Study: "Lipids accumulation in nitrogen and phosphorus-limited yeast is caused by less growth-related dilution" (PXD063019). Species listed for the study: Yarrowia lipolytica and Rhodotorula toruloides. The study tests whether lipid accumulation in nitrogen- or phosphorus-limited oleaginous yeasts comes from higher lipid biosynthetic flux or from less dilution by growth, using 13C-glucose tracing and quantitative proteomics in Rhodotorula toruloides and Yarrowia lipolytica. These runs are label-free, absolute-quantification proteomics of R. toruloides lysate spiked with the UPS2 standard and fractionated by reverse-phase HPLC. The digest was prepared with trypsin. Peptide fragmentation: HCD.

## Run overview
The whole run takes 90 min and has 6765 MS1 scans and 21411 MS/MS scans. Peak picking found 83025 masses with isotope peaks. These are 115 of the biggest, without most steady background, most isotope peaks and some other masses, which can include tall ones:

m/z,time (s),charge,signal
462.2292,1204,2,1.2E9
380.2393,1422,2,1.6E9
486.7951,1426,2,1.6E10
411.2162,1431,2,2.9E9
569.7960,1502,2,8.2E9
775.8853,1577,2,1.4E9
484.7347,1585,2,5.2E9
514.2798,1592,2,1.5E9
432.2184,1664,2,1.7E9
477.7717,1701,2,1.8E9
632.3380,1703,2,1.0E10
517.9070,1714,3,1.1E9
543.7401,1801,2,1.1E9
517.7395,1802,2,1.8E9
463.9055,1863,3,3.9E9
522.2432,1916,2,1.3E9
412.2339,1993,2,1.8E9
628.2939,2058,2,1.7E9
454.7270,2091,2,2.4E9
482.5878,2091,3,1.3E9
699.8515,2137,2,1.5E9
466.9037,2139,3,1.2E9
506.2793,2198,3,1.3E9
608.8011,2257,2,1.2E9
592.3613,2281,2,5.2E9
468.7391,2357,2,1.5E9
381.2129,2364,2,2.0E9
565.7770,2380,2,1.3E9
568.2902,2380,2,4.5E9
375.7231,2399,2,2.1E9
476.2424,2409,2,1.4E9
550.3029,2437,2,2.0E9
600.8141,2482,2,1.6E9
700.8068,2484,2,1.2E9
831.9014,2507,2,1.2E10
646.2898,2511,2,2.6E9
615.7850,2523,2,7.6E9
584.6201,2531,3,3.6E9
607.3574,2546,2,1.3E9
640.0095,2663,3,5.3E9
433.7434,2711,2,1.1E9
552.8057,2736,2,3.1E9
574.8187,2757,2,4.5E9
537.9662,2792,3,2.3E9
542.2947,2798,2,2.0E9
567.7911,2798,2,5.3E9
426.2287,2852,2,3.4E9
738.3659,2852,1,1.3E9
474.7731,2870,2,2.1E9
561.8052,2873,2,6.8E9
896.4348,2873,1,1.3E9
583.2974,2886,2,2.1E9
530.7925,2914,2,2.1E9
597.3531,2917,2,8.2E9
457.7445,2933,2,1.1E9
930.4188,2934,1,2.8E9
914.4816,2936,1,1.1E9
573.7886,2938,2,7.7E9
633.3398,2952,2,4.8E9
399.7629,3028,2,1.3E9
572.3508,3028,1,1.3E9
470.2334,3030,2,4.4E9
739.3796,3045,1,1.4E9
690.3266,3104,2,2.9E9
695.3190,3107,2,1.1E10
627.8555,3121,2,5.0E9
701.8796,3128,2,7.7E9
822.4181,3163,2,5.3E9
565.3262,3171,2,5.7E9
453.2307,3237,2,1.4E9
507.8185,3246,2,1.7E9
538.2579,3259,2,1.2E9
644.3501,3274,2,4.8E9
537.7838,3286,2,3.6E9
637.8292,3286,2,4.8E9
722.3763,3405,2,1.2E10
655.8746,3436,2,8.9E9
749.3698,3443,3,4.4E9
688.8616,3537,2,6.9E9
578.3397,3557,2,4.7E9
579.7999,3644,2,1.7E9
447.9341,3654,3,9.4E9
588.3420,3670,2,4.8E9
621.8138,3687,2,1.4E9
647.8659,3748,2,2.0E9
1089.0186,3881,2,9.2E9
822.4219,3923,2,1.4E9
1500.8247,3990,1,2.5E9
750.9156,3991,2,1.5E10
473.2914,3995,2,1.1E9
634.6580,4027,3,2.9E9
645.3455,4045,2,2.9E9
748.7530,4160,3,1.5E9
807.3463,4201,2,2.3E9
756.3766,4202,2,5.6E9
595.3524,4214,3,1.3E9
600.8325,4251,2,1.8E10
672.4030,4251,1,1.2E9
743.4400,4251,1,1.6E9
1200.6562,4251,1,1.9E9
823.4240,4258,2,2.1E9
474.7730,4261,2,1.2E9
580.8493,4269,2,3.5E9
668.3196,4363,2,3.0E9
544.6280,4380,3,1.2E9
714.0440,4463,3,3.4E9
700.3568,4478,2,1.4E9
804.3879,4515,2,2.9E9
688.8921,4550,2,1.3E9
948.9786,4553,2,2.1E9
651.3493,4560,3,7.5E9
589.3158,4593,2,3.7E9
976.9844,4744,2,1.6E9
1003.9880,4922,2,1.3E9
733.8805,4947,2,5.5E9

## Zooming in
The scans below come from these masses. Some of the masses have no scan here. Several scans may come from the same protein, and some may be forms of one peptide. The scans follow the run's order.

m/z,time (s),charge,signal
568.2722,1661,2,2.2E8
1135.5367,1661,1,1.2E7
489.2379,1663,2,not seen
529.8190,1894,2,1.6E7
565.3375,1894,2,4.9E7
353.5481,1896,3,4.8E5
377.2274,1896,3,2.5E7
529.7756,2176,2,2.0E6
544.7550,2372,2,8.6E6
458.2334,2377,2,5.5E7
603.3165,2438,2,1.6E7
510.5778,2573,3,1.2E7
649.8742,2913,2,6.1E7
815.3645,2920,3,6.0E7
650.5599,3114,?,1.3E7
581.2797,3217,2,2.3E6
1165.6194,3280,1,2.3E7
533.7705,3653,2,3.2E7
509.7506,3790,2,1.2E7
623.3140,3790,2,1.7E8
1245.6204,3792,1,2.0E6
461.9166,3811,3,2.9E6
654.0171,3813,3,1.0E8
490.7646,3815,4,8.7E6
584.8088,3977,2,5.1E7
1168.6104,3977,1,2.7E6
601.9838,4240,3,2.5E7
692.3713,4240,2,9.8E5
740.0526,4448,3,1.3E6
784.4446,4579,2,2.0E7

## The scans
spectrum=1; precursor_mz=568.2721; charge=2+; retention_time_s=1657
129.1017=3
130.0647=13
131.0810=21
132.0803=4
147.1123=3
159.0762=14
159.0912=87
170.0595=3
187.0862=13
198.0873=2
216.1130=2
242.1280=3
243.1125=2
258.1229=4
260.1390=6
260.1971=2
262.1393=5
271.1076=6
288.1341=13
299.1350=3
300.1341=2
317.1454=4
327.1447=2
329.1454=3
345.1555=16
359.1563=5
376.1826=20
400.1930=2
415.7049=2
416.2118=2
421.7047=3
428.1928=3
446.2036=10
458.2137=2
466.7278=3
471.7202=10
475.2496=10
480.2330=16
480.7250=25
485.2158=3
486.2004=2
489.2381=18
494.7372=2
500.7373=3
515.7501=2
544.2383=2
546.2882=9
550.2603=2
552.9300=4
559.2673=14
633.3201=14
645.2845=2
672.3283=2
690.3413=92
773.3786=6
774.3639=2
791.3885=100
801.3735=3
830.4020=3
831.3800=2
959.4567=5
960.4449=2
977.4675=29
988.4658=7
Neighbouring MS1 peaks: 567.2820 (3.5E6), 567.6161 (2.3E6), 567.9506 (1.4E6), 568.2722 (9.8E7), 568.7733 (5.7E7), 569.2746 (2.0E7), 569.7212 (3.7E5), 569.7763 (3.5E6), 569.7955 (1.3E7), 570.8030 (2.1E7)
Candidate: SAWTGSAVNDK
Assignment confidence: 99%
Peak assignments: y1 147.1123, y2 262.1393, y3 376.1826, y4 475.2496, y5 546.2882, y6 633.3201, y7 690.3413, y8 791.3885, y9 977.4675, y9^2+ 489.2381, b2 159.0762, b3 345.1555, b4 446.2036, y1-H2O 129.1017, y3-NH3 359.1563, y7-H2O 672.3283, y8-H2O 773.3786, y8-NH3 774.3639, y9-H2O 959.4567, y9-NH3 960.4449, y9-H2O^2+ 480.2330, y9-NH3^2+ 480.7250, y10-H2O^2+ 515.7501, b3-H2O 327.1447, b4-H2O 428.1928, b5-H2O 485.2158, a2 131.0810, precursor-H2O^2+ 559.2673, int. AW 258.1229, int. WT-CO 260.1390, int. WT 288.1341, int. TGSA 317.1454, int. VND 329.1454, immonium W 159.0912

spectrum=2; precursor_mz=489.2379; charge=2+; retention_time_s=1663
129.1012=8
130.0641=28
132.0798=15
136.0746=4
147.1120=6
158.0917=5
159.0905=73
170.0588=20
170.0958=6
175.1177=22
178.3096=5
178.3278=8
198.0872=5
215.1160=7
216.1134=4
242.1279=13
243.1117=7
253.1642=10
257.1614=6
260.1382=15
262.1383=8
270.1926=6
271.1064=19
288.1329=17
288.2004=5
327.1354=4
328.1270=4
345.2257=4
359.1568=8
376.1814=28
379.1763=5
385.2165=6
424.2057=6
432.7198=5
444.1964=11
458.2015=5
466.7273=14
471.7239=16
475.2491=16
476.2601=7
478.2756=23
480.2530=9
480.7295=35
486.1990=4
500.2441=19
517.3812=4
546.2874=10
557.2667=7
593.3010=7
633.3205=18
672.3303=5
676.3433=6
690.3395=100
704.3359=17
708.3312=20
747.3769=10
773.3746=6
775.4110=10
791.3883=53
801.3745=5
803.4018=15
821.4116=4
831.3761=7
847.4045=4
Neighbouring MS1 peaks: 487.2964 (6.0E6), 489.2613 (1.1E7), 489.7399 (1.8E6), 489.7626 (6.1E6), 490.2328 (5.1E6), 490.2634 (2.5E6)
Against scan 1, this peptide measures about 158.07 Da lighter. Recurring here: scan 1's y1, y2, y3, y4, y5, y6, y7 and y8. Moved by the same mass: scan 1's b4 to 288.1329 (b2 here).
Candidate: WTGSAVNDK
Assignment confidence: 99%
Peak assignments: y1 147.1120, y2 262.1383, y3 376.1814, y4 475.2491, y5 546.2874, y6 633.3205, y7 690.3395, y8 791.3883, b2 288.1329, y1-H2O 129.1012, y3-NH3 359.1568, y7-H2O 672.3303, y8-H2O 773.3746, a2 260.1382, precursor-NH3^2+ 480.7295, immonium W 159.0905

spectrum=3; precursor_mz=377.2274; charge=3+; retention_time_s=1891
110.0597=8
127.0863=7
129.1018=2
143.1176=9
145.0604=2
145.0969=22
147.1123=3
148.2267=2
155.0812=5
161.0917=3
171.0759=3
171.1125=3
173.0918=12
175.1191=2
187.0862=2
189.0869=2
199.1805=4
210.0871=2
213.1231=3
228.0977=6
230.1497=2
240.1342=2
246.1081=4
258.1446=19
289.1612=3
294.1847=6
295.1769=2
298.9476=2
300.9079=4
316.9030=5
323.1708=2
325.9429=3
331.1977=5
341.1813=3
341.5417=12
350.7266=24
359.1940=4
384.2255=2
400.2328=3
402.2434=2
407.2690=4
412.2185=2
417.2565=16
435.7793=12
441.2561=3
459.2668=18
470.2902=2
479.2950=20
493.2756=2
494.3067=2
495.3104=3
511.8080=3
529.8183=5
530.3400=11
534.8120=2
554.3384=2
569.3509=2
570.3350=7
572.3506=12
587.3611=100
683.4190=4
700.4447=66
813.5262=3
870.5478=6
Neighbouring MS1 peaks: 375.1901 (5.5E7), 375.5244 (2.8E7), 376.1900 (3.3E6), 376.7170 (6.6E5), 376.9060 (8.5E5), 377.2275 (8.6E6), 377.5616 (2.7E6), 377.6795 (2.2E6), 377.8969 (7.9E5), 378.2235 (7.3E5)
Candidate: ATSGIIGINRK
Assignment confidence: 99%
Peak assignments: y1 147.1123, y3 417.2565, y4 530.3400, y5 587.3611, y5^2+ 294.1847, y6 700.4447, y6^2+ 350.7266, y7 813.5262, y7^2+ 407.2690, y8 870.5478, y8^2+ 435.7793, y9^2+ 479.2950, y10^2+ 529.8183, b2 173.0918, y1-H2O 129.1018, y3-NH3 400.2328, y5-NH3 570.3350, y6-NH3 683.4190, y9-H2O^2+ 470.2902, b2-H2O 155.0812, b5-H2O 412.2185, a2 145.0969, int. GI-CO 143.1176, int. SG 145.0604, int. TS-CO 161.0917, int. TS-H2O 171.0759, int. GI 171.1125, int. TS 189.0869, int. TSG-H2O 228.0977, int. SGI-H2O 240.1342, int. TSG 246.1081, int. SGI 258.1446, int. TSGI 359.1940, int. GINR 441.2561

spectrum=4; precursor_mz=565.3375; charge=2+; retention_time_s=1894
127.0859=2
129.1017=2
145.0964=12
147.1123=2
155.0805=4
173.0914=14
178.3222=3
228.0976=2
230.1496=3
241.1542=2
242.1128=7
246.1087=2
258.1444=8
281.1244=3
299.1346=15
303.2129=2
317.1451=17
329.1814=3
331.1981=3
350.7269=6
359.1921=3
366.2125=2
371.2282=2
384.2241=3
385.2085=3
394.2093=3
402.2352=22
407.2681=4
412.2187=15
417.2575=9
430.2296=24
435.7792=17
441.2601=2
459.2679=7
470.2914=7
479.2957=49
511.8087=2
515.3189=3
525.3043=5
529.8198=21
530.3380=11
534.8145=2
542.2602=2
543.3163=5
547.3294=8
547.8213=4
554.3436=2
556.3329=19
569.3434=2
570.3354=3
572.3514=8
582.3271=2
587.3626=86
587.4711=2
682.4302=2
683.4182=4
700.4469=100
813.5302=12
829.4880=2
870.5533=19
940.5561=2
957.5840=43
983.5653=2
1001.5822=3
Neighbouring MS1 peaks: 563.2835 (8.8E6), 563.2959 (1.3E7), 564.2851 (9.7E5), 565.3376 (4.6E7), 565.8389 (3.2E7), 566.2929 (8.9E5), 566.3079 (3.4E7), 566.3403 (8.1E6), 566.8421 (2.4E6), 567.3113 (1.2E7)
The same neutral mass as scan 3, at another charge and at about the same time. The peaks in common include that scan's y6, y6^2+, y7, y7^2+, y8, y8^2+, y9^2+ and y10^2+.
Candidate: ATSGIIGINRK
Assignment confidence: 99%
Peak assignments: y1 147.1123, y2 303.2129, y3 417.2575, y4 530.3380, y5 587.3626, y6 700.4469, y6^2+ 350.7269, y7 813.5302, y7^2+ 407.2681, y8 870.5533, y8^2+ 435.7792, y9 957.5840, y9^2+ 479.2957, y10^2+ 529.8198, b2 173.0914, b4 317.1451, b5 430.2296, b6 543.3163, b10 983.5653, y1-H2O 129.1017, y5-NH3 570.3354, y6-NH3 683.4182, y9-NH3 940.5561, y9-H2O^2+ 470.2914, b2-H2O 155.0805, b3-H2O 242.1128, b4-H2O 299.1346, b5-H2O 412.2187, b6-H2O 525.3043, b7-H2O 582.3271, a2 145.0964, a5 402.2352, a6 515.3189, precursor-H2O^2+ 556.3329, int. TSG-H2O 228.0976, int. TSG 246.1087, int. SGI 258.1444, int. TSGI 359.1921, int. SGII 371.2282, int. GINR 441.2601

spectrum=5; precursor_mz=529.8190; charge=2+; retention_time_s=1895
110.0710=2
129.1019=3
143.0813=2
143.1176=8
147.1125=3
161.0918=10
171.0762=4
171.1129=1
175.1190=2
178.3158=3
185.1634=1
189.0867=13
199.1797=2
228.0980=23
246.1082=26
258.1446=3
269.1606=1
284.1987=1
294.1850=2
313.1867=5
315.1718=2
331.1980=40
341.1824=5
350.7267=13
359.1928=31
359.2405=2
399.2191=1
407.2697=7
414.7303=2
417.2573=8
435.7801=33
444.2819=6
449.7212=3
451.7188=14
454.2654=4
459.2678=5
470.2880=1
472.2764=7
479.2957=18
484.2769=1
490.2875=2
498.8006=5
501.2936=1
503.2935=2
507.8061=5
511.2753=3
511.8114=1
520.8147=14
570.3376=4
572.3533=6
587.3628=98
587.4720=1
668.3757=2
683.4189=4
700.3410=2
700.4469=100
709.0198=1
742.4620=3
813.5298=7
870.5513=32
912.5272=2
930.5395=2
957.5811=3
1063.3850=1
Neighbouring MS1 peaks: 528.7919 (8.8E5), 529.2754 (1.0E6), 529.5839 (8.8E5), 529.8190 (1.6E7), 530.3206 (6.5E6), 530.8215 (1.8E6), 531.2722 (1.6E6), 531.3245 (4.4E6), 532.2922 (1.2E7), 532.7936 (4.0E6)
Relative to scan 3, this peptide measures about 71.04 Da lighter. The two peak together, so the shorter may have broken off the longer in the ion source. Recurring here: scan 3's y5^2+, y6, y6^2+, y7, y7^2+, y8, y8^2+ and y9^2+.
Candidate: TSGIIGINRK
Assignment confidence: 99%
Peak assignments: y1 147.1125, y3 417.2573, y5 587.3628, y5^2+ 294.1850, y6 700.4469, y6^2+ 350.7267, y7 813.5298, y7^2+ 407.2697, y8 870.5513, y8^2+ 435.7801, y9 957.5811, y9^2+ 479.2957, b2 189.0867, b3 246.1082, b4 359.1928, b5 472.2764, b9 912.5272, y1-H2O 129.1019, y5-NH3 570.3376, y6-NH3 683.4189, y9-H2O^2+ 470.2880, b2-H2O 171.0762, b3-H2O 228.0980, b4-H2O 341.1824, b5-H2O 454.2654, a2 161.0918, a4 331.1980, a5 444.2819, precursor-H2O^2+ 520.8147, int. GI-CO 143.1176, int. GI 171.1129, int. SGI 258.1446, int. GII 284.1987

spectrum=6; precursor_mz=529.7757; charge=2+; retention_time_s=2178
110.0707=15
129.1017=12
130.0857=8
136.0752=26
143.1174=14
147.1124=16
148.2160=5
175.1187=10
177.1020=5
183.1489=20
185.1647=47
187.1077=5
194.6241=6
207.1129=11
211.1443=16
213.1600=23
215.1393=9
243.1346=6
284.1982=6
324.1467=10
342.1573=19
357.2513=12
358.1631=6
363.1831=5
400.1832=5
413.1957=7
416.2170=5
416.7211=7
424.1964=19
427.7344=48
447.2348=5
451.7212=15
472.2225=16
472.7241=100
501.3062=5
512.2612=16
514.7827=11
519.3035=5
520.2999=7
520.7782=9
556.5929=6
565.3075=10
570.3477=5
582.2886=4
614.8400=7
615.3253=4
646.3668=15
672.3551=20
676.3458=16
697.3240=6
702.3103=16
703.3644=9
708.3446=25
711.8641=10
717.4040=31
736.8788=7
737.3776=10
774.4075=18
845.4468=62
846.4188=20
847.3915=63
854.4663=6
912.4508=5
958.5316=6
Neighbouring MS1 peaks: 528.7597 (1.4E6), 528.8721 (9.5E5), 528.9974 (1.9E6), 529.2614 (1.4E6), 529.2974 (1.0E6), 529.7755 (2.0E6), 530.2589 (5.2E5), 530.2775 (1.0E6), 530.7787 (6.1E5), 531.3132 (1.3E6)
Candidate: GFHATGMPIK
Assignment confidence: 99%
Peak assignments: y1 147.1124, y3 357.2513, y6 646.3668, y7 717.4040, y8 854.4663, y8^2+ 427.7344, b3 342.1573, b4 413.1957, b7 702.3103, b8^2+ 400.1832, b9 912.4508, y1-H2O 129.1017, y1-NH3 130.0857, b3-H2O 324.1467, a2 177.1020, precursor-H2O^2+ 520.7782, immonium H 110.0707

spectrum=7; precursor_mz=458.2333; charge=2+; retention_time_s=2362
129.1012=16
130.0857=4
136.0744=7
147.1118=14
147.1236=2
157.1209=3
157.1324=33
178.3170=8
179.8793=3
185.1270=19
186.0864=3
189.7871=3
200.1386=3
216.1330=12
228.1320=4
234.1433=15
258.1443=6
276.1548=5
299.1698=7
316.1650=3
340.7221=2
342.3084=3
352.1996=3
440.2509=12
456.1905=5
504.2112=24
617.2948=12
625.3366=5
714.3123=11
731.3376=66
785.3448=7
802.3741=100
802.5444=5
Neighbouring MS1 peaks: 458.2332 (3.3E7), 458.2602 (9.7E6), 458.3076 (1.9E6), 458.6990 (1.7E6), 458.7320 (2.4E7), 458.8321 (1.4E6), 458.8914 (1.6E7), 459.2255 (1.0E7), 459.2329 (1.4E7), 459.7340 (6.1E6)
Candidate: IANLC(nem)EK
Assignment confidence: 99%
Peak assignments: y1 147.1118, y2 276.1548, y3 504.2112, y4 617.2948, y5 731.3376, y6 802.3741, b2 185.1270, b3 299.1698, y1-H2O 129.1012, y1-NH3 130.0857, y2-H2O 258.1443, y5-NH3 714.3123, y6-NH3 785.3448, a2 157.1324, int. AN 186.0864, int. NL-CO 200.1386, int. NL 228.1320, int. NLC(nem) 456.1905

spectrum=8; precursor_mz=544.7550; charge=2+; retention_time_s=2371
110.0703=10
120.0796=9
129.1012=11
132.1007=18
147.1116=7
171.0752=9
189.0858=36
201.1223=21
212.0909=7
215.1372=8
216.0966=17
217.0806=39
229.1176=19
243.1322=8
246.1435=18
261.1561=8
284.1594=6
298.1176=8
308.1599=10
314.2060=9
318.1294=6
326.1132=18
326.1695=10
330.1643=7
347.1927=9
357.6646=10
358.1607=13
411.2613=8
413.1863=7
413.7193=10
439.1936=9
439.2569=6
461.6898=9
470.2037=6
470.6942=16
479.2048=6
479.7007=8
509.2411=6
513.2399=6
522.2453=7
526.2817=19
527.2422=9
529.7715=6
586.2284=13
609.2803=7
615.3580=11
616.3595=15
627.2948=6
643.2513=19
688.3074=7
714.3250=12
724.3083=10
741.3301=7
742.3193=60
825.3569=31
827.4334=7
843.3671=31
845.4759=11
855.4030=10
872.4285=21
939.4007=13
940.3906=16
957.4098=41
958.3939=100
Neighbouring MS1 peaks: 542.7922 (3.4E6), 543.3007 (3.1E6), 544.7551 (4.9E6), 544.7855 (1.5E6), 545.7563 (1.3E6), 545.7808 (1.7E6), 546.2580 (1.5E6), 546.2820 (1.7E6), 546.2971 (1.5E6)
Candidate: SETMHGVTNL
Assignment confidence: 99%
Peak assignments: y1 132.1007, y2 246.1435, y3 347.1927, y8 872.4285, b2 217.0806, b3 318.1294, b5 586.2284, b6 643.2513, b7 742.3193, b8 843.3671, b9 957.4098, b9^2+ 479.2048, y2-NH3 229.1176, y3-NH3 330.1643, y8-NH3 855.4030, b7-H2O 724.3083, b8-H2O 825.3569, b8-H2O^2+ 413.1863, b9-H2O 939.4007, b9-NH3 940.3906, b9-H2O^2+ 470.2037, b9-NH3^2+ 470.6942, a2 189.0858, a7 714.3250, int. VT 201.1223, int. TN 216.0966, immonium H 110.0703

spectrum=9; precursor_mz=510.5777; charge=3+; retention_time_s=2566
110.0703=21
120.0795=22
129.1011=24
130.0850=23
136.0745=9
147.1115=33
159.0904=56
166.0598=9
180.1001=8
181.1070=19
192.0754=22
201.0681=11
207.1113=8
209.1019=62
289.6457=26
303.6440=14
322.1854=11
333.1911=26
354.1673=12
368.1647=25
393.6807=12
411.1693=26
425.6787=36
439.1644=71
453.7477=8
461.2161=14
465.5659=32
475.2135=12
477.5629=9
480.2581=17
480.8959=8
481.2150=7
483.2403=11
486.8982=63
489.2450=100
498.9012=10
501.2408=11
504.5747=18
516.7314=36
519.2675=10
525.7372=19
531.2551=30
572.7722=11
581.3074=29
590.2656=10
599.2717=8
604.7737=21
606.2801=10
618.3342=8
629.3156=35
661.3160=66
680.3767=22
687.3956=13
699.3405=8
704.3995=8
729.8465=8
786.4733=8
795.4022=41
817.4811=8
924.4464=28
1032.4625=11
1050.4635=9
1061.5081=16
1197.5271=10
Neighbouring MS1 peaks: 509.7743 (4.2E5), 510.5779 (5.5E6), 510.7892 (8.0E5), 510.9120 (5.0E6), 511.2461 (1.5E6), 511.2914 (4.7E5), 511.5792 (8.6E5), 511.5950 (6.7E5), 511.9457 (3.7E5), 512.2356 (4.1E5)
Candidate: AHLM(ox)HEDVTFWK
Assignment confidence: 99%
Peak assignments: y1 147.1115, y2 333.1911, y3 480.2581, y4 581.3074, y5 680.3767, y6 795.4022, y7 924.4464, y8 1061.5081, y8^2+ 531.2551, y9^2+ 604.7737, y10^2+ 661.3160, y11^2+ 729.8465, y11^3+ 486.8982, b2 209.1019, b3 322.1854, b5 606.2801, b5^2+ 303.6440, b6^2+ 368.1647, b7^2+ 425.6787, b8^2+ 475.2135, b9 1050.4635, b9^2+ 525.7372, b10 1197.5271, b10^2+ 599.2717, y1-H2O 129.1011, y1-NH3 130.0850, y9-CH4SO^2+ 572.7722, y10-CH4SO^2+ 629.3156, b9-H2O 1032.4625, b9-H2O^2+ 516.7314, b10-H2O^2+ 590.2656, a2 181.1070, precursor-CH4SO^3+ 489.2450, precursor-H2O^3+ 504.5747, immonium H 110.0703, immonium F 120.0795, immonium W 159.0904

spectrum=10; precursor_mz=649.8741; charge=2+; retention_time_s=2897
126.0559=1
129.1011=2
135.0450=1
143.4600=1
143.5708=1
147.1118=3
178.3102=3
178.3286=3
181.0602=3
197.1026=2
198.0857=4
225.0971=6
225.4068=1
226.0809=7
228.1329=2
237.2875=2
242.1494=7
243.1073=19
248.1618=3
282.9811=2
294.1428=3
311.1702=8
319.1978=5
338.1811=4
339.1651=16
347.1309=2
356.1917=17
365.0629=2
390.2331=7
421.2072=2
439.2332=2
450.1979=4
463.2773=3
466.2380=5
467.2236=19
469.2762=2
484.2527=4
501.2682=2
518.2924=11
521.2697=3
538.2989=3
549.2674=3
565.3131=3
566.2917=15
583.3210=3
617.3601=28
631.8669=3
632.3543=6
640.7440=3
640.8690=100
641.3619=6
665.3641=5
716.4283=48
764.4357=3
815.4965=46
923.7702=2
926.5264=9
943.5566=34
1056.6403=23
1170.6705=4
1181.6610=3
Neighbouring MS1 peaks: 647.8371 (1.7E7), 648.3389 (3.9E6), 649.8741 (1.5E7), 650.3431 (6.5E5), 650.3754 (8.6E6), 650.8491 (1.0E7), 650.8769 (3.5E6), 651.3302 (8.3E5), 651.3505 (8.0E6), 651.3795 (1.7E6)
Candidate: QNLQVVVQAATK
Assignment confidence: 99%
Peak assignments: y1 147.1118, y2 248.1618, y3 319.1978, y4 390.2331, y5 518.2924, y6 617.3601, y7 716.4283, y8 815.4965, y9 943.5566, y10 1056.6403, y11 1170.6705, b2 243.1073, b3 356.1917, b4 484.2527, b5 583.3210, y1-H2O 129.1011, y5-NH3 501.2682, y9-NH3 926.5264, y9-H2O^2+ 463.2773, b2-H2O 225.0971, b2-NH3 226.0809, b3-H2O 338.1811, b3-NH3 339.1651, b4-H2O 466.2380, b4-NH3 467.2236, b5-H2O 565.3131, b5-NH3 566.2917, b6-NH3 665.3641, b7-NH3 764.4357, precursor-H2O^2+ 640.8690, precursor-NH3^2+ 641.3619, int. NL 228.1329, int. LQ 242.1494

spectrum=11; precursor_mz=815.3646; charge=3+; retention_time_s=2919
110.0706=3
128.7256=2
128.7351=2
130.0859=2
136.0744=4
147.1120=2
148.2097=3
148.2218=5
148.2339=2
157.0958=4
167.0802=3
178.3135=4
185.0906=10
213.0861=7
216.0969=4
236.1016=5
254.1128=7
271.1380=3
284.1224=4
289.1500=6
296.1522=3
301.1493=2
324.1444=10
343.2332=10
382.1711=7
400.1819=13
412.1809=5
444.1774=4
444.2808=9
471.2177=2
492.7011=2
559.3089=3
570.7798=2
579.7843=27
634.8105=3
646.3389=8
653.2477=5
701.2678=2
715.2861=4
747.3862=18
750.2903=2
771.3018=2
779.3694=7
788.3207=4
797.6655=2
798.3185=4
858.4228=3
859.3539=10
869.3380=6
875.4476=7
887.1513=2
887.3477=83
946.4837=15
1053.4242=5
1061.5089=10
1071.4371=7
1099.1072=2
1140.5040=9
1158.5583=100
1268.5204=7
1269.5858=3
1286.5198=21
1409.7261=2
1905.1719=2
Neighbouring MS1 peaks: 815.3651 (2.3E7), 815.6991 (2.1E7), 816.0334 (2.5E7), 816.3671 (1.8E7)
Candidate: HWTC(nem)YAPSSQPDAQTSDTPVK
Assignment confidence: 99%
Peak assignments: y1 147.1120, y3 343.2332, y4 444.2808, y5 559.3089, y6 646.3389, y7 747.3862, y8 875.4476, y9 946.4837, y10 1061.5089, y11 1158.5583, y11^2+ 579.7843, y15^2+ 779.3694, b2 324.1444, b4 653.2477, b6 887.3477, b6^2+ 444.1774, b7^2+ 492.7011, b8 1071.4371, b10 1286.5198, y1-NH3 130.0859, y8-NH3 858.4228, y11-H2O^2+ 570.7798, y12-NH3 1269.5858, y12-H2O^2+ 634.8105, b6-H2O 869.3380, b8-H2O 1053.4242, b10-H2O 1268.5204, a2 296.1522, a6 859.3539, int. PS-CO 157.0958, int. PS-H2O 167.0802, int. PS 185.0906, int. PD 213.0861, int. SQ 216.0969, int. PDA 284.1224, int. AQT 301.1493, int. PSSQ 400.1819, int. QPDA 412.1809, immonium H 110.0706, immonium Y 136.0744

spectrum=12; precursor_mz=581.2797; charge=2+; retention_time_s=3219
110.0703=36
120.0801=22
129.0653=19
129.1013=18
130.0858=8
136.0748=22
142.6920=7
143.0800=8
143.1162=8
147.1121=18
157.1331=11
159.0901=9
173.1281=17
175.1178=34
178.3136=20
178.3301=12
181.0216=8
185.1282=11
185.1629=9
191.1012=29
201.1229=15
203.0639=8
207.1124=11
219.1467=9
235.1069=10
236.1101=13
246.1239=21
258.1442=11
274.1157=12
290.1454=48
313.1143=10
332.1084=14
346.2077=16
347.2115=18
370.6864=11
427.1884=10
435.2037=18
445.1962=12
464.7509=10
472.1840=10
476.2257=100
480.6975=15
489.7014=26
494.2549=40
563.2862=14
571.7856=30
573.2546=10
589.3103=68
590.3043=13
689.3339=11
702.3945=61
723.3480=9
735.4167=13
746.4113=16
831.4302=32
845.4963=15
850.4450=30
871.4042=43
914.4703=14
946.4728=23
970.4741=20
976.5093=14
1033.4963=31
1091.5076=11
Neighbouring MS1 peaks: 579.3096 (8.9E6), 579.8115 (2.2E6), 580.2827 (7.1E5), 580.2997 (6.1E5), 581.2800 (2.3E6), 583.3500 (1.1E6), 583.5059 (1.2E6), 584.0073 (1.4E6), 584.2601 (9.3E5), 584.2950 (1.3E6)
Candidate: GASDELIWDR
Assignment confidence: 99%
Peak assignments: y1 175.1178, y2 290.1454, y3 476.2257, y4 589.3103, y5 702.3945, y6 831.4302, y7 946.4728, y8 1033.4963, b2 129.0653, b6 573.2546, b4-H2O 313.1143, int. SDE 332.1084, int. SDEL 445.1962, immonium W 159.0901

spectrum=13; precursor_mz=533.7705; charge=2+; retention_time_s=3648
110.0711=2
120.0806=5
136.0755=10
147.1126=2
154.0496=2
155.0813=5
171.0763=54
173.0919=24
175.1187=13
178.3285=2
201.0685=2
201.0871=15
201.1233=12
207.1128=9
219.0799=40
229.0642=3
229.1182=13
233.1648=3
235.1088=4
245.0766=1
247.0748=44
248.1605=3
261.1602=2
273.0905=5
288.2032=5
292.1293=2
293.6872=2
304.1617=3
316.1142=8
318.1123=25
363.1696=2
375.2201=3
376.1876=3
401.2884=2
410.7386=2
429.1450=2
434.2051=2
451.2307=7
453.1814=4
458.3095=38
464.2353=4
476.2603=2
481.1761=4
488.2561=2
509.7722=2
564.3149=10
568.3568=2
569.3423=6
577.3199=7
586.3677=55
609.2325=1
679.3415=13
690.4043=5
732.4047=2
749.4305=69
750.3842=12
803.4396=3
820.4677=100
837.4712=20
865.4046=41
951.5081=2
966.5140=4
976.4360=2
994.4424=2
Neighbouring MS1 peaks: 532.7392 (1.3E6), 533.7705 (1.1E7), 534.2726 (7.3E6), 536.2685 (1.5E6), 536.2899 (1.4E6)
Candidate: N(deam)MAYQGLLR
Assignment confidence: 99%
Peak assignments: y1 175.1187, y2 288.2032, y3 401.2884, y4 458.3095, y5 586.3677, y5^2+ 293.6872, y6 749.4305, y6^2+ 375.2201, y7 820.4677, y7^2+ 410.7386, y8 951.5081, y8^2+ 476.2603, b2 247.0748, b3 318.1123, b4 481.1761, b5 609.2325, y5-NH3 569.3423, y6-NH3 732.4047, y7-NH3 803.4396, b2-H2O 229.0642, a2 219.0799, a4 453.1814, int. AY-CO 207.1128, int. AY 235.1088, int. YQ 292.1293, int. AYQ 363.1696, immonium Y 136.0755

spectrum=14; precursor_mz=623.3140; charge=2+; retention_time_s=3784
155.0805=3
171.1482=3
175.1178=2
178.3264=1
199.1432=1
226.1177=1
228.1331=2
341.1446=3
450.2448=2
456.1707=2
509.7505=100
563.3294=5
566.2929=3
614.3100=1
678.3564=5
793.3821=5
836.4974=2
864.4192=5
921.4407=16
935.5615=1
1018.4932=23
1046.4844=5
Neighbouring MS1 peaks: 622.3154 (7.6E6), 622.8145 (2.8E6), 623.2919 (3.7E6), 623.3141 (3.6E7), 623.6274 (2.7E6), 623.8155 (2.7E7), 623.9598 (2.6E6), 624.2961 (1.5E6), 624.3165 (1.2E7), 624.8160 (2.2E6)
Candidate: GGLPGADDLFQR
Assignment confidence: 99%
Peak assignments: y1 175.1178, y3 450.2448, y4 563.3294, y5 678.3564, y6 793.3821, y7 864.4192, y8 921.4407, y9 1018.4932, y9^2+ 509.7505, y10^2+ 566.2929, b3 228.1331, precursor-H2O^2+ 614.3100, int. PG 155.0805, int. PGA 226.1177, int. PGAD 341.1446, int. PGADD 456.1707

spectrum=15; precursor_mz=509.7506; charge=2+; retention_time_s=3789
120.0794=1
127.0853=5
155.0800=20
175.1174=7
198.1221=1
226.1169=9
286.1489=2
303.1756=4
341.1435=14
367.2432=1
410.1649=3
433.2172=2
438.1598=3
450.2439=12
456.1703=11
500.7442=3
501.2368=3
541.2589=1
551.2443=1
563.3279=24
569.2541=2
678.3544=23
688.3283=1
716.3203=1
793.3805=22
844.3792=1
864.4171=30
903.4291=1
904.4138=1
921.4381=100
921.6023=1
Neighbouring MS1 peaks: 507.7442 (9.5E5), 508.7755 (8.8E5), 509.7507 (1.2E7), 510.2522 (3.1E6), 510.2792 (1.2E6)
Compared with scan 14, this peptide measures about 227.13 Da lighter. The two peak together, so the shorter may have broken off the longer in the ion source. Recurring here: scan 14's y1, y3, y4, y5, y6, y7 and y8.
Candidate: PGADDLFQR
Assignment confidence: 99%
Peak assignments: y1 175.1174, y2 303.1756, y3 450.2439, y4 563.3279, y5 678.3544, y6 793.3805, y7 864.4171, y8 921.4381, b2 155.0800, b3 226.1169, b4 341.1435, b5 456.1703, b6 569.2541, b7 716.3203, b8 844.3792, y2-NH3 286.1489, y3-NH3 433.2172, y8-H2O 903.4291, y8-NH3 904.4138, b5-H2O 438.1598, b6-H2O 551.2443, a2 127.0853, a3 198.1221, a6 541.2589, a7 688.3283, precursor-H2O^2+ 500.7442, precursor-NH3^2+ 501.2368, immonium F 120.0794

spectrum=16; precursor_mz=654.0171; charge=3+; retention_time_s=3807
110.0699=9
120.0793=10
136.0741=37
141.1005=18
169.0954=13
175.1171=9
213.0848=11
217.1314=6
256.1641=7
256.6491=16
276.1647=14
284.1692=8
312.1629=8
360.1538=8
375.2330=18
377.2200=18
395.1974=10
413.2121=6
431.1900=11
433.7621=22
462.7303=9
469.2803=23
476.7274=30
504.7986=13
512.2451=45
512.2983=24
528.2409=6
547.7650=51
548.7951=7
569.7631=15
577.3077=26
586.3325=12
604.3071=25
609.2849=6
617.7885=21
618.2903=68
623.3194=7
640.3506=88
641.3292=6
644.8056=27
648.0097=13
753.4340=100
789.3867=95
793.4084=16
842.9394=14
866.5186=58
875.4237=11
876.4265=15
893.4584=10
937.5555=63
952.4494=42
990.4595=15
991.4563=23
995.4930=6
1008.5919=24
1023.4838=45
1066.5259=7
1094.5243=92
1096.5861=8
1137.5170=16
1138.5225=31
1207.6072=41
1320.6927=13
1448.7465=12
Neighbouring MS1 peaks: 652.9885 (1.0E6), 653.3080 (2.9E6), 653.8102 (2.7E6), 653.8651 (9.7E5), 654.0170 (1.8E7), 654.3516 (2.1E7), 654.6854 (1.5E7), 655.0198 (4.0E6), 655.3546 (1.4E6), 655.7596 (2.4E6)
Candidate: RVGYTPDYAALLQHVTR
Assignment confidence: 99%
Peak assignments: y1 175.1171, y2 276.1647, y3 375.2330, y4 512.2983, y4^2+ 256.6491, y5 640.3506, y6 753.4340, y6^2+ 377.2200, y7 866.5186, y7^2+ 433.7621, y8 937.5555, y8^2+ 469.2803, y9 1008.5919, y9^2+ 504.7986, y10^2+ 586.3325, b5 577.3077, b7 789.3867, b7^2+ 395.1974, b8 952.4494, b8^2+ 476.7274, b9 1023.4838, b9^2+ 512.2451, b10 1094.5243, b10^2+ 547.7650, b11 1207.6072, b11^2+ 604.3071, b12 1320.6927, b13 1448.7465, b14^2+ 793.4084, b15^2+ 842.9394, b16^2+ 893.4584, y5-NH3 623.3194, y5-NH3^2+ 312.1629, b2-NH3^2+ 120.0793, a9 995.4930, a10 1066.5259, precursor-H2O^3+ 648.0097, int. PD 213.0848, int. AAL 256.1641, immonium H 110.0699, immonium Y 136.0741

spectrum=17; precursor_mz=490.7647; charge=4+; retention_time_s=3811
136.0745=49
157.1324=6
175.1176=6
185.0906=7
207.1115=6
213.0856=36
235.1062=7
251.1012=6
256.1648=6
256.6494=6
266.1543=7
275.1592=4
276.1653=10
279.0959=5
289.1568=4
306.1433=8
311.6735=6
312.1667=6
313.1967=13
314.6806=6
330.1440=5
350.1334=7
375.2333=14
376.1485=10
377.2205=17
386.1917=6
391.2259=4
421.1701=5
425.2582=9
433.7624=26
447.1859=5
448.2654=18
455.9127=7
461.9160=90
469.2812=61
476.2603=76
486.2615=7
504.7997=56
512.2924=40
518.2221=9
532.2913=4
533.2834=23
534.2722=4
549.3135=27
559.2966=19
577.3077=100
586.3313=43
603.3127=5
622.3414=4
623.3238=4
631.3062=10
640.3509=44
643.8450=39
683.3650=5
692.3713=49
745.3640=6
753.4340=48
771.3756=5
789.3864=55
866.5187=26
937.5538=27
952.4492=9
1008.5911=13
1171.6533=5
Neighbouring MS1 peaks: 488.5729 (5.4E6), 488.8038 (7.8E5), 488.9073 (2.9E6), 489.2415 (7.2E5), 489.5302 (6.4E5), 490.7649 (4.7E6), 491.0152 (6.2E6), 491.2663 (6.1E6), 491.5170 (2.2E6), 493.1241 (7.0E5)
The same neutral mass as scan 16, at another charge and at about the same time. Recurring here: scan 16's y6^2+, y7, y7^2+, y8, y8^2+, y9, y9^2+ and y10^2+.
Candidate: RVGYTPDYAALLQHVTR
Assignment confidence: 99%
Peak assignments: y1 175.1176, y2 276.1653, y3 375.2333, y4 512.2924, y4^2+ 256.6494, y5 640.3509, y6 753.4340, y6^2+ 377.2205, y7 866.5187, y7^2+ 433.7624, y8 937.5538, y8^2+ 469.2812, y9 1008.5911, y9^2+ 504.7997, y10 1171.6533, y10^2+ 586.3313, y10^3+ 391.2259, y11^2+ 643.8450, y12^2+ 692.3713, y12^3+ 461.9160, b3 313.1967, b4 476.2603, b5 577.3077, b5^2+ 289.1568, b7 789.3864, b8 952.4492, y5-H2O 622.3414, y5-NH3 623.3238, y5-H2O^2+ 311.6735, y5-NH3^2+ 312.1667, y12-H2O^2+ 683.3650, b5-H2O 559.2966, b7-H2O 771.3756, b7-H2O^2+ 386.1917, a4 448.2654, a5 549.3135, precursor-H2O^4+ 486.2615, int. PD-CO 185.0906, int. YA-CO 207.1115, int. PD 213.0856, int. YA 235.1062, int. DY-CO 251.1012, int. AAL 256.1648, int. DY 279.0959, int. YAA 306.1433, int. DYA 350.1334, int. PDY 376.1485, int. DYAA 421.1701, int. PDYA 447.1859, int. PDYAA 518.2221, int. PDYAAL 631.3062, immonium Y 136.0745

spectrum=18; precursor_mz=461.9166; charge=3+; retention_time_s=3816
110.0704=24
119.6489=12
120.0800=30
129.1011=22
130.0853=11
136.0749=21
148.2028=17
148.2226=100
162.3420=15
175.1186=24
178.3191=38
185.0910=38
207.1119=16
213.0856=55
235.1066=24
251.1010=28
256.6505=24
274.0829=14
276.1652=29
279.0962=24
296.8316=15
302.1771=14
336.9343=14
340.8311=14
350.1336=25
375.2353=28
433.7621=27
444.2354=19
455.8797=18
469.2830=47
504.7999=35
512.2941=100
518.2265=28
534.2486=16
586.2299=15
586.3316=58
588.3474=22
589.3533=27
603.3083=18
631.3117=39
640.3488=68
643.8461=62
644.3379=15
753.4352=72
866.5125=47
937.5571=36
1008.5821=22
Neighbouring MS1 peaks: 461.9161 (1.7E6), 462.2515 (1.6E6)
Compared with scan 16, this peptide measures about 576.30 Da lighter. The peaks in common include scan 16's y6, y7, y7^2+, y8, y8^2+, y9, y9^2+ and y10^2+. Moved by the same mass: scan 16's b7 to 213.0856 (b2 here), b10 to 518.2265 (b5 here), b11 to 631.3117 (b6 here).
Candidate: PDYAALLQHVTR
Assignment confidence: 99%
Peak assignments: y1 175.1186, y2 276.1652, y3 375.2353, y4 512.2941, y4^2+ 256.6505, y5 640.3488, y6 753.4352, y7 866.5125, y7^2+ 433.7621, y8 937.5571, y8^2+ 469.2830, y9 1008.5821, y9^2+ 504.7999, y10^2+ 586.3316, y11^2+ 643.8461, b2 213.0856, b5 518.2265, b6 631.3117, a2 185.0910, a6 603.3083, int. YA-CO 207.1119, int. YA 235.1066, int. DY-CO 251.1010, int. DY 279.0962, int. DYA 350.1336, immonium H 110.0704, immonium Y 136.0749

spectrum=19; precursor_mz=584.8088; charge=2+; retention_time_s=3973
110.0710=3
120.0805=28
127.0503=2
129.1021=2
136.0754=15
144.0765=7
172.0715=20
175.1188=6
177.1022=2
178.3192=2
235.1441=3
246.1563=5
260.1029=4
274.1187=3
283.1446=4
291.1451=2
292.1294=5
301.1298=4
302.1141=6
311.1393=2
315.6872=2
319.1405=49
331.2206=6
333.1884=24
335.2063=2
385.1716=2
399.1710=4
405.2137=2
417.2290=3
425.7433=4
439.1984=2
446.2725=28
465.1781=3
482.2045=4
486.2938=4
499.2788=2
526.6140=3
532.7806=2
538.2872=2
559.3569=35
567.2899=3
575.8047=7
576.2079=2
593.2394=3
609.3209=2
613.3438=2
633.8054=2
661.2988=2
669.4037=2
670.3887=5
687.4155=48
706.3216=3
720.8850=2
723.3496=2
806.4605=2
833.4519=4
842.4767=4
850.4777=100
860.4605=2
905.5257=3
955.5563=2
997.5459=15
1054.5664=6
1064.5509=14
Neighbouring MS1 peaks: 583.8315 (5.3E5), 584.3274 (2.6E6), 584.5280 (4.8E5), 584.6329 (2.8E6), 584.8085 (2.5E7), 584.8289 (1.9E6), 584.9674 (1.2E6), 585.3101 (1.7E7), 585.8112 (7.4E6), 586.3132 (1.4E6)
Candidate: NGFYQLLSAR
Assignment confidence: 99%
Peak assignments: y1 175.1188, y2 246.1563, y3 333.1884, y4 446.2725, y5 559.3569, y6 687.4155, y7 850.4777, y7^2+ 425.7433, y8 997.5459, y8^2+ 499.2788, y9 1054.5664, b2 172.0715, b3 319.1405, b4 482.2045, b6 723.3496, y6-H2O 669.4037, y6-NH3 670.3887, y6-H2O^2+ 335.2063, y7-NH3 833.4519, y7-NH3^2+ 417.2290, b3-H2O 301.1298, b3-NH3 302.1141, b4-NH3 465.1781, b5-NH3 593.2394, b6-NH3 706.3216, a2 144.0765, a3 291.1451, precursor-H2O^2+ 575.8047, int. FY-CO 283.1446, int. YQ 292.1294, int. FY 311.1393, int. YQL 405.2137, int. FYQ 439.1984, immonium F 120.0805, immonium Y 136.0754

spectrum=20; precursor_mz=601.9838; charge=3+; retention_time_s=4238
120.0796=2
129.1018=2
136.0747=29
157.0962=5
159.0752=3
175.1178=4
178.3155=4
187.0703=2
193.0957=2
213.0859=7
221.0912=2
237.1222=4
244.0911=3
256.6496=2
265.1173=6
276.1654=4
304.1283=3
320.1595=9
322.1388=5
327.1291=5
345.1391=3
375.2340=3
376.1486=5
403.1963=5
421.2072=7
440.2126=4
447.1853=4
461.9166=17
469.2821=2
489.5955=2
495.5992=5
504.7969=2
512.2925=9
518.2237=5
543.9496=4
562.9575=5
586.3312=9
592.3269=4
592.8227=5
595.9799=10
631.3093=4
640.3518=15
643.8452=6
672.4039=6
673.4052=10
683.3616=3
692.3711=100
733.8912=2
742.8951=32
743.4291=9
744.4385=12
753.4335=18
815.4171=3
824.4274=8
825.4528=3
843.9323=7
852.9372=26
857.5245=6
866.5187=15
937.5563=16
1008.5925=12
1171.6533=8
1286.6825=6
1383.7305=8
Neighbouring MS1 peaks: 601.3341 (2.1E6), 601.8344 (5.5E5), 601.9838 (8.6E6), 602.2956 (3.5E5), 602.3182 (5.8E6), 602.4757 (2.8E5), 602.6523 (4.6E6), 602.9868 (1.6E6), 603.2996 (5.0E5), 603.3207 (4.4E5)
Relative to scan 16, the neutral mass is about 156.10 Da lighter. The peaks in common include that scan's y5, y6, y7, y8, y8^2+, y9, y9^2+ and y10^2+. Moved by the same mass, divided by the ion's charge: that scan's b5 to 421.2072 (b4 here), b16^2+ to 815.4171 (b15^2+ here).
Candidate: VGYTPDYAALLQHVTR
Assignment confidence: 99%
Peak assignments: y1 175.1178, y2 276.1654, y3 375.2340, y4 512.2925, y4^2+ 256.6496, y5 640.3518, y6 753.4335, y7 866.5187, y8 937.5563, y8^2+ 469.2821, y9 1008.5925, y9^2+ 504.7969, y10 1171.6533, y10^2+ 586.3312, y11 1286.6825, y11^2+ 643.8452, y12 1383.7305, y12^2+ 692.3711, y13^2+ 742.8951, y13^3+ 495.5992, y14^2+ 824.4274, y15^2+ 852.9372, b2 157.0962, b3 320.1595, b4 421.2072, b15^2+ 815.4171, y12-H2O^2+ 683.3616, y13-H2O^2+ 733.8912, y15-H2O^2+ 843.9323, b4-H2O 403.1963, a2 129.1018, precursor-H2O^3+ 595.9799, int. GY-CO 193.0957, int. PD 213.0859, int. GY 221.0912, int. YT-CO 237.1222, int. YT 265.1173, int. GYT-H2O 304.1283, int. GYT 322.1388, int. PDY 376.1486, int. PDYA 447.1853, int. PDYAA 518.2237, int. PDYAAL 631.3093, immonium Y 136.0747

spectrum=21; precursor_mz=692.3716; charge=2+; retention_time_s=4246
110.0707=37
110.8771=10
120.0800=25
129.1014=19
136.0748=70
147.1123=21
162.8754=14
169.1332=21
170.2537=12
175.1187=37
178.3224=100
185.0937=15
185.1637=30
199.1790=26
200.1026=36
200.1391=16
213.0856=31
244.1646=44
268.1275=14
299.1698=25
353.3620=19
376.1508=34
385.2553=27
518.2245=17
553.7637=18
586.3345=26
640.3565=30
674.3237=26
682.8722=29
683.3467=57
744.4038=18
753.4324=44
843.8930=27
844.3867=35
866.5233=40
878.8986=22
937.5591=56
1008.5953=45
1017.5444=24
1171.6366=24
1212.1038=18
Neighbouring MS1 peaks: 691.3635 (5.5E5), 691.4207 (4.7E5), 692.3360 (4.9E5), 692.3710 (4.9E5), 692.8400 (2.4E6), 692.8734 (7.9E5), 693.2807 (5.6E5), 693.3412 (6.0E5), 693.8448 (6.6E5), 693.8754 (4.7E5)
Same neutral mass as scan 18, at another charge, but 7 min later. Shared peaks include scan 18's b5, y1, y5, y6, y7, y8, y9 and y10^2+.
Candidate: PDYAALLQHVTR
Assignment confidence: 99%
Peak assignments: y1 175.1187, y5 640.3565, y6 753.4324, y7 866.5233, y8 937.5591, y9 1008.5953, y10^2+ 586.3345, b2 213.0856, b3 376.1508, b5 518.2245, b7 744.4038, a2 185.0937, immonium H 110.0707, immonium Y 136.0748

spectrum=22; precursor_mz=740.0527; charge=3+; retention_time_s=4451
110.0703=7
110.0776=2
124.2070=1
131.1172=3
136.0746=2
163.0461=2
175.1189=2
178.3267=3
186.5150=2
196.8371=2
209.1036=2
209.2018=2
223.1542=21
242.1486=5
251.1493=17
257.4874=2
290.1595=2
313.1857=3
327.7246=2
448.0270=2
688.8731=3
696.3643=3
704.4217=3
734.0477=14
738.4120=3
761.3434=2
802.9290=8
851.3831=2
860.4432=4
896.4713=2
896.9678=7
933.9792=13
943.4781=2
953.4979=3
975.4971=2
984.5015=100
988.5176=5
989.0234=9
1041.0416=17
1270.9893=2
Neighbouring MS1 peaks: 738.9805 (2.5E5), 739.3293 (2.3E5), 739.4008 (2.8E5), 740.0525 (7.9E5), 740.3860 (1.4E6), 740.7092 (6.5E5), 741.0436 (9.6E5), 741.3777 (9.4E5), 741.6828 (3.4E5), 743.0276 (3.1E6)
Candidate: HITFDEVATLNAAMPYIRR
Assignment confidence: 99%
Peak assignments: y1 175.1189, y5 704.4217, y12^2+ 688.8731, y13^2+ 738.4120, y14^2+ 802.9290, y15^2+ 860.4432, y16^2+ 933.9792, y17^2+ 984.5015, y18^2+ 1041.0416, b2 251.1493, y17-H2O^2+ 975.4971, a2 223.1542, precursor-H2O^3+ 734.0477, immonium H 110.0703, immonium Y 136.0746

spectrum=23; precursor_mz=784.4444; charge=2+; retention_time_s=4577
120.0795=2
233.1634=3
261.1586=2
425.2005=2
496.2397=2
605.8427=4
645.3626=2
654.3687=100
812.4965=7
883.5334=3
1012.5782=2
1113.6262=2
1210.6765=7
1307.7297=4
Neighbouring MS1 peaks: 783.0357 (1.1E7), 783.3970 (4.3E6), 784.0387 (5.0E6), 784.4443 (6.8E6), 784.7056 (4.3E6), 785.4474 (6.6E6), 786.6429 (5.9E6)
Candidate: FLPPTEAPLSLVQR
Assignment confidence: 90%
Peak assignments: y7 812.4965, y8 883.5334, y9 1012.5782, y10 1113.6262, y11 1210.6765, y11^2+ 605.8427, y12 1307.7297, y12^2+ 654.3687, b2 261.1586, y12-H2O^2+ 645.3626, a2 233.1634, int. PPTE 425.2005, int. PPTEA 496.2397, immonium F 120.0795

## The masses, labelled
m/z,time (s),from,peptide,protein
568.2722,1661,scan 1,SAWTGSAVNDK,leucine--tRNA ligase (A0A0K3CMW6)
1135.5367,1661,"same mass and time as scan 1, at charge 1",SAWTGSAVNDK,leucine--tRNA ligase (A0A0K3CMW6)
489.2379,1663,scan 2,WTGSAVNDK,leucine--tRNA ligase (A0A0K3CMW6)
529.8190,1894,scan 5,TSGIIGINRK,Clathrin heavy chain (A0A0K3CHW1)
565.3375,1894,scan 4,ATSGIIGINRK,Clathrin heavy chain (A0A0K3CHW1)
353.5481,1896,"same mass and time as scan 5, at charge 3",TSGIIGINRK,Clathrin heavy chain (A0A0K3CHW1)
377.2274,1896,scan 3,ATSGIIGINRK,Clathrin heavy chain (A0A0K3CHW1)
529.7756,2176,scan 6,GFHATGMPIK,leucine--tRNA ligase (A0A0K3CMW6)
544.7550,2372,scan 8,SETMHGVTNL,leucine--tRNA ligase (A0A0K3CMW6)
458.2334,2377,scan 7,IANLC(nem)EK,Clathrin heavy chain (A0A0K3CHW1)
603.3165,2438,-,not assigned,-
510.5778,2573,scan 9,AHLM(ox)HEDVTFWK,Clathrin heavy chain (A0A0K3CHW1)
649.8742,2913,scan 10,QNLQVVVQAATK,Clathrin heavy chain (A0A0K3CHW1)
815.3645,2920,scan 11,HWTC(nem)YAPSSQPDAQTSDTPVK,Clathrin heavy chain (A0A0K3CHW1)
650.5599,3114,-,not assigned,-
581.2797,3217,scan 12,GASDELIWDR,leucine--tRNA ligase (A0A0K3CMW6)
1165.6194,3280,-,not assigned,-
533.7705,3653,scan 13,N(deam)MAYQGLLR,leucine--tRNA ligase (A0A0K3CMW6)
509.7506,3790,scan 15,PGADDLFQR,Clathrin heavy chain (A0A0K3CHW1)
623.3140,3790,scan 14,GGLPGADDLFQR,Clathrin heavy chain (A0A0K3CHW1)
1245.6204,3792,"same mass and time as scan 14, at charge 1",GGLPGADDLFQR,Clathrin heavy chain (A0A0K3CHW1)
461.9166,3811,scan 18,PDYAALLQHVTR,Clathrin heavy chain (A0A0K3CHW1)
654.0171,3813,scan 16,RVGYTPDYAALLQHVTR,Clathrin heavy chain (A0A0K3CHW1)
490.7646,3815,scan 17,RVGYTPDYAALLQHVTR,Clathrin heavy chain (A0A0K3CHW1)
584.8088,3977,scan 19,NGFYQLLSAR,leucine--tRNA ligase (A0A0K3CMW6)
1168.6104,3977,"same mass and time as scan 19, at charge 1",NGFYQLLSAR,leucine--tRNA ligase (A0A0K3CMW6)
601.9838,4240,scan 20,VGYTPDYAALLQHVTR,Clathrin heavy chain (A0A0K3CHW1)
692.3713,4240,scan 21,PDYAALLQHVTR,Clathrin heavy chain (A0A0K3CHW1)
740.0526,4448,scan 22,HITFDEVATLNAAMPYIRR,leucine--tRNA ligase (A0A0K3CMW6)
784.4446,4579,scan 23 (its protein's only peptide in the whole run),FLPPTEAPLSLVQR,Uncharacterized protein (A0A0K3CFR7) (rests on one peptide)

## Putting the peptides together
- Scans 1, 2, 6, 8, 12, 13, 19 and 22: 8 peptides of leucine--tRNA ligase (FGENESH: predicted gene_12.68, A0A0K3CMW6). These scans cover residues 121-130, 341-350, 384-392, 832-841, 869-878, 1008-1018 and 1058-1076 of its 1120 residues.
- Scans 3, 4, 5, 7, 9, 10, 11, 14, 15, 16, 17, 18, 20 and 21: 11 peptides of Clathrin heavy chain (FGENESH: predicted gene_5.177, A0A0K3CHW1). These scans cover residues 100-111, 128-148, 323-333, 367-378, 519-535, 626-632 and 690-701 of its 1662 residues.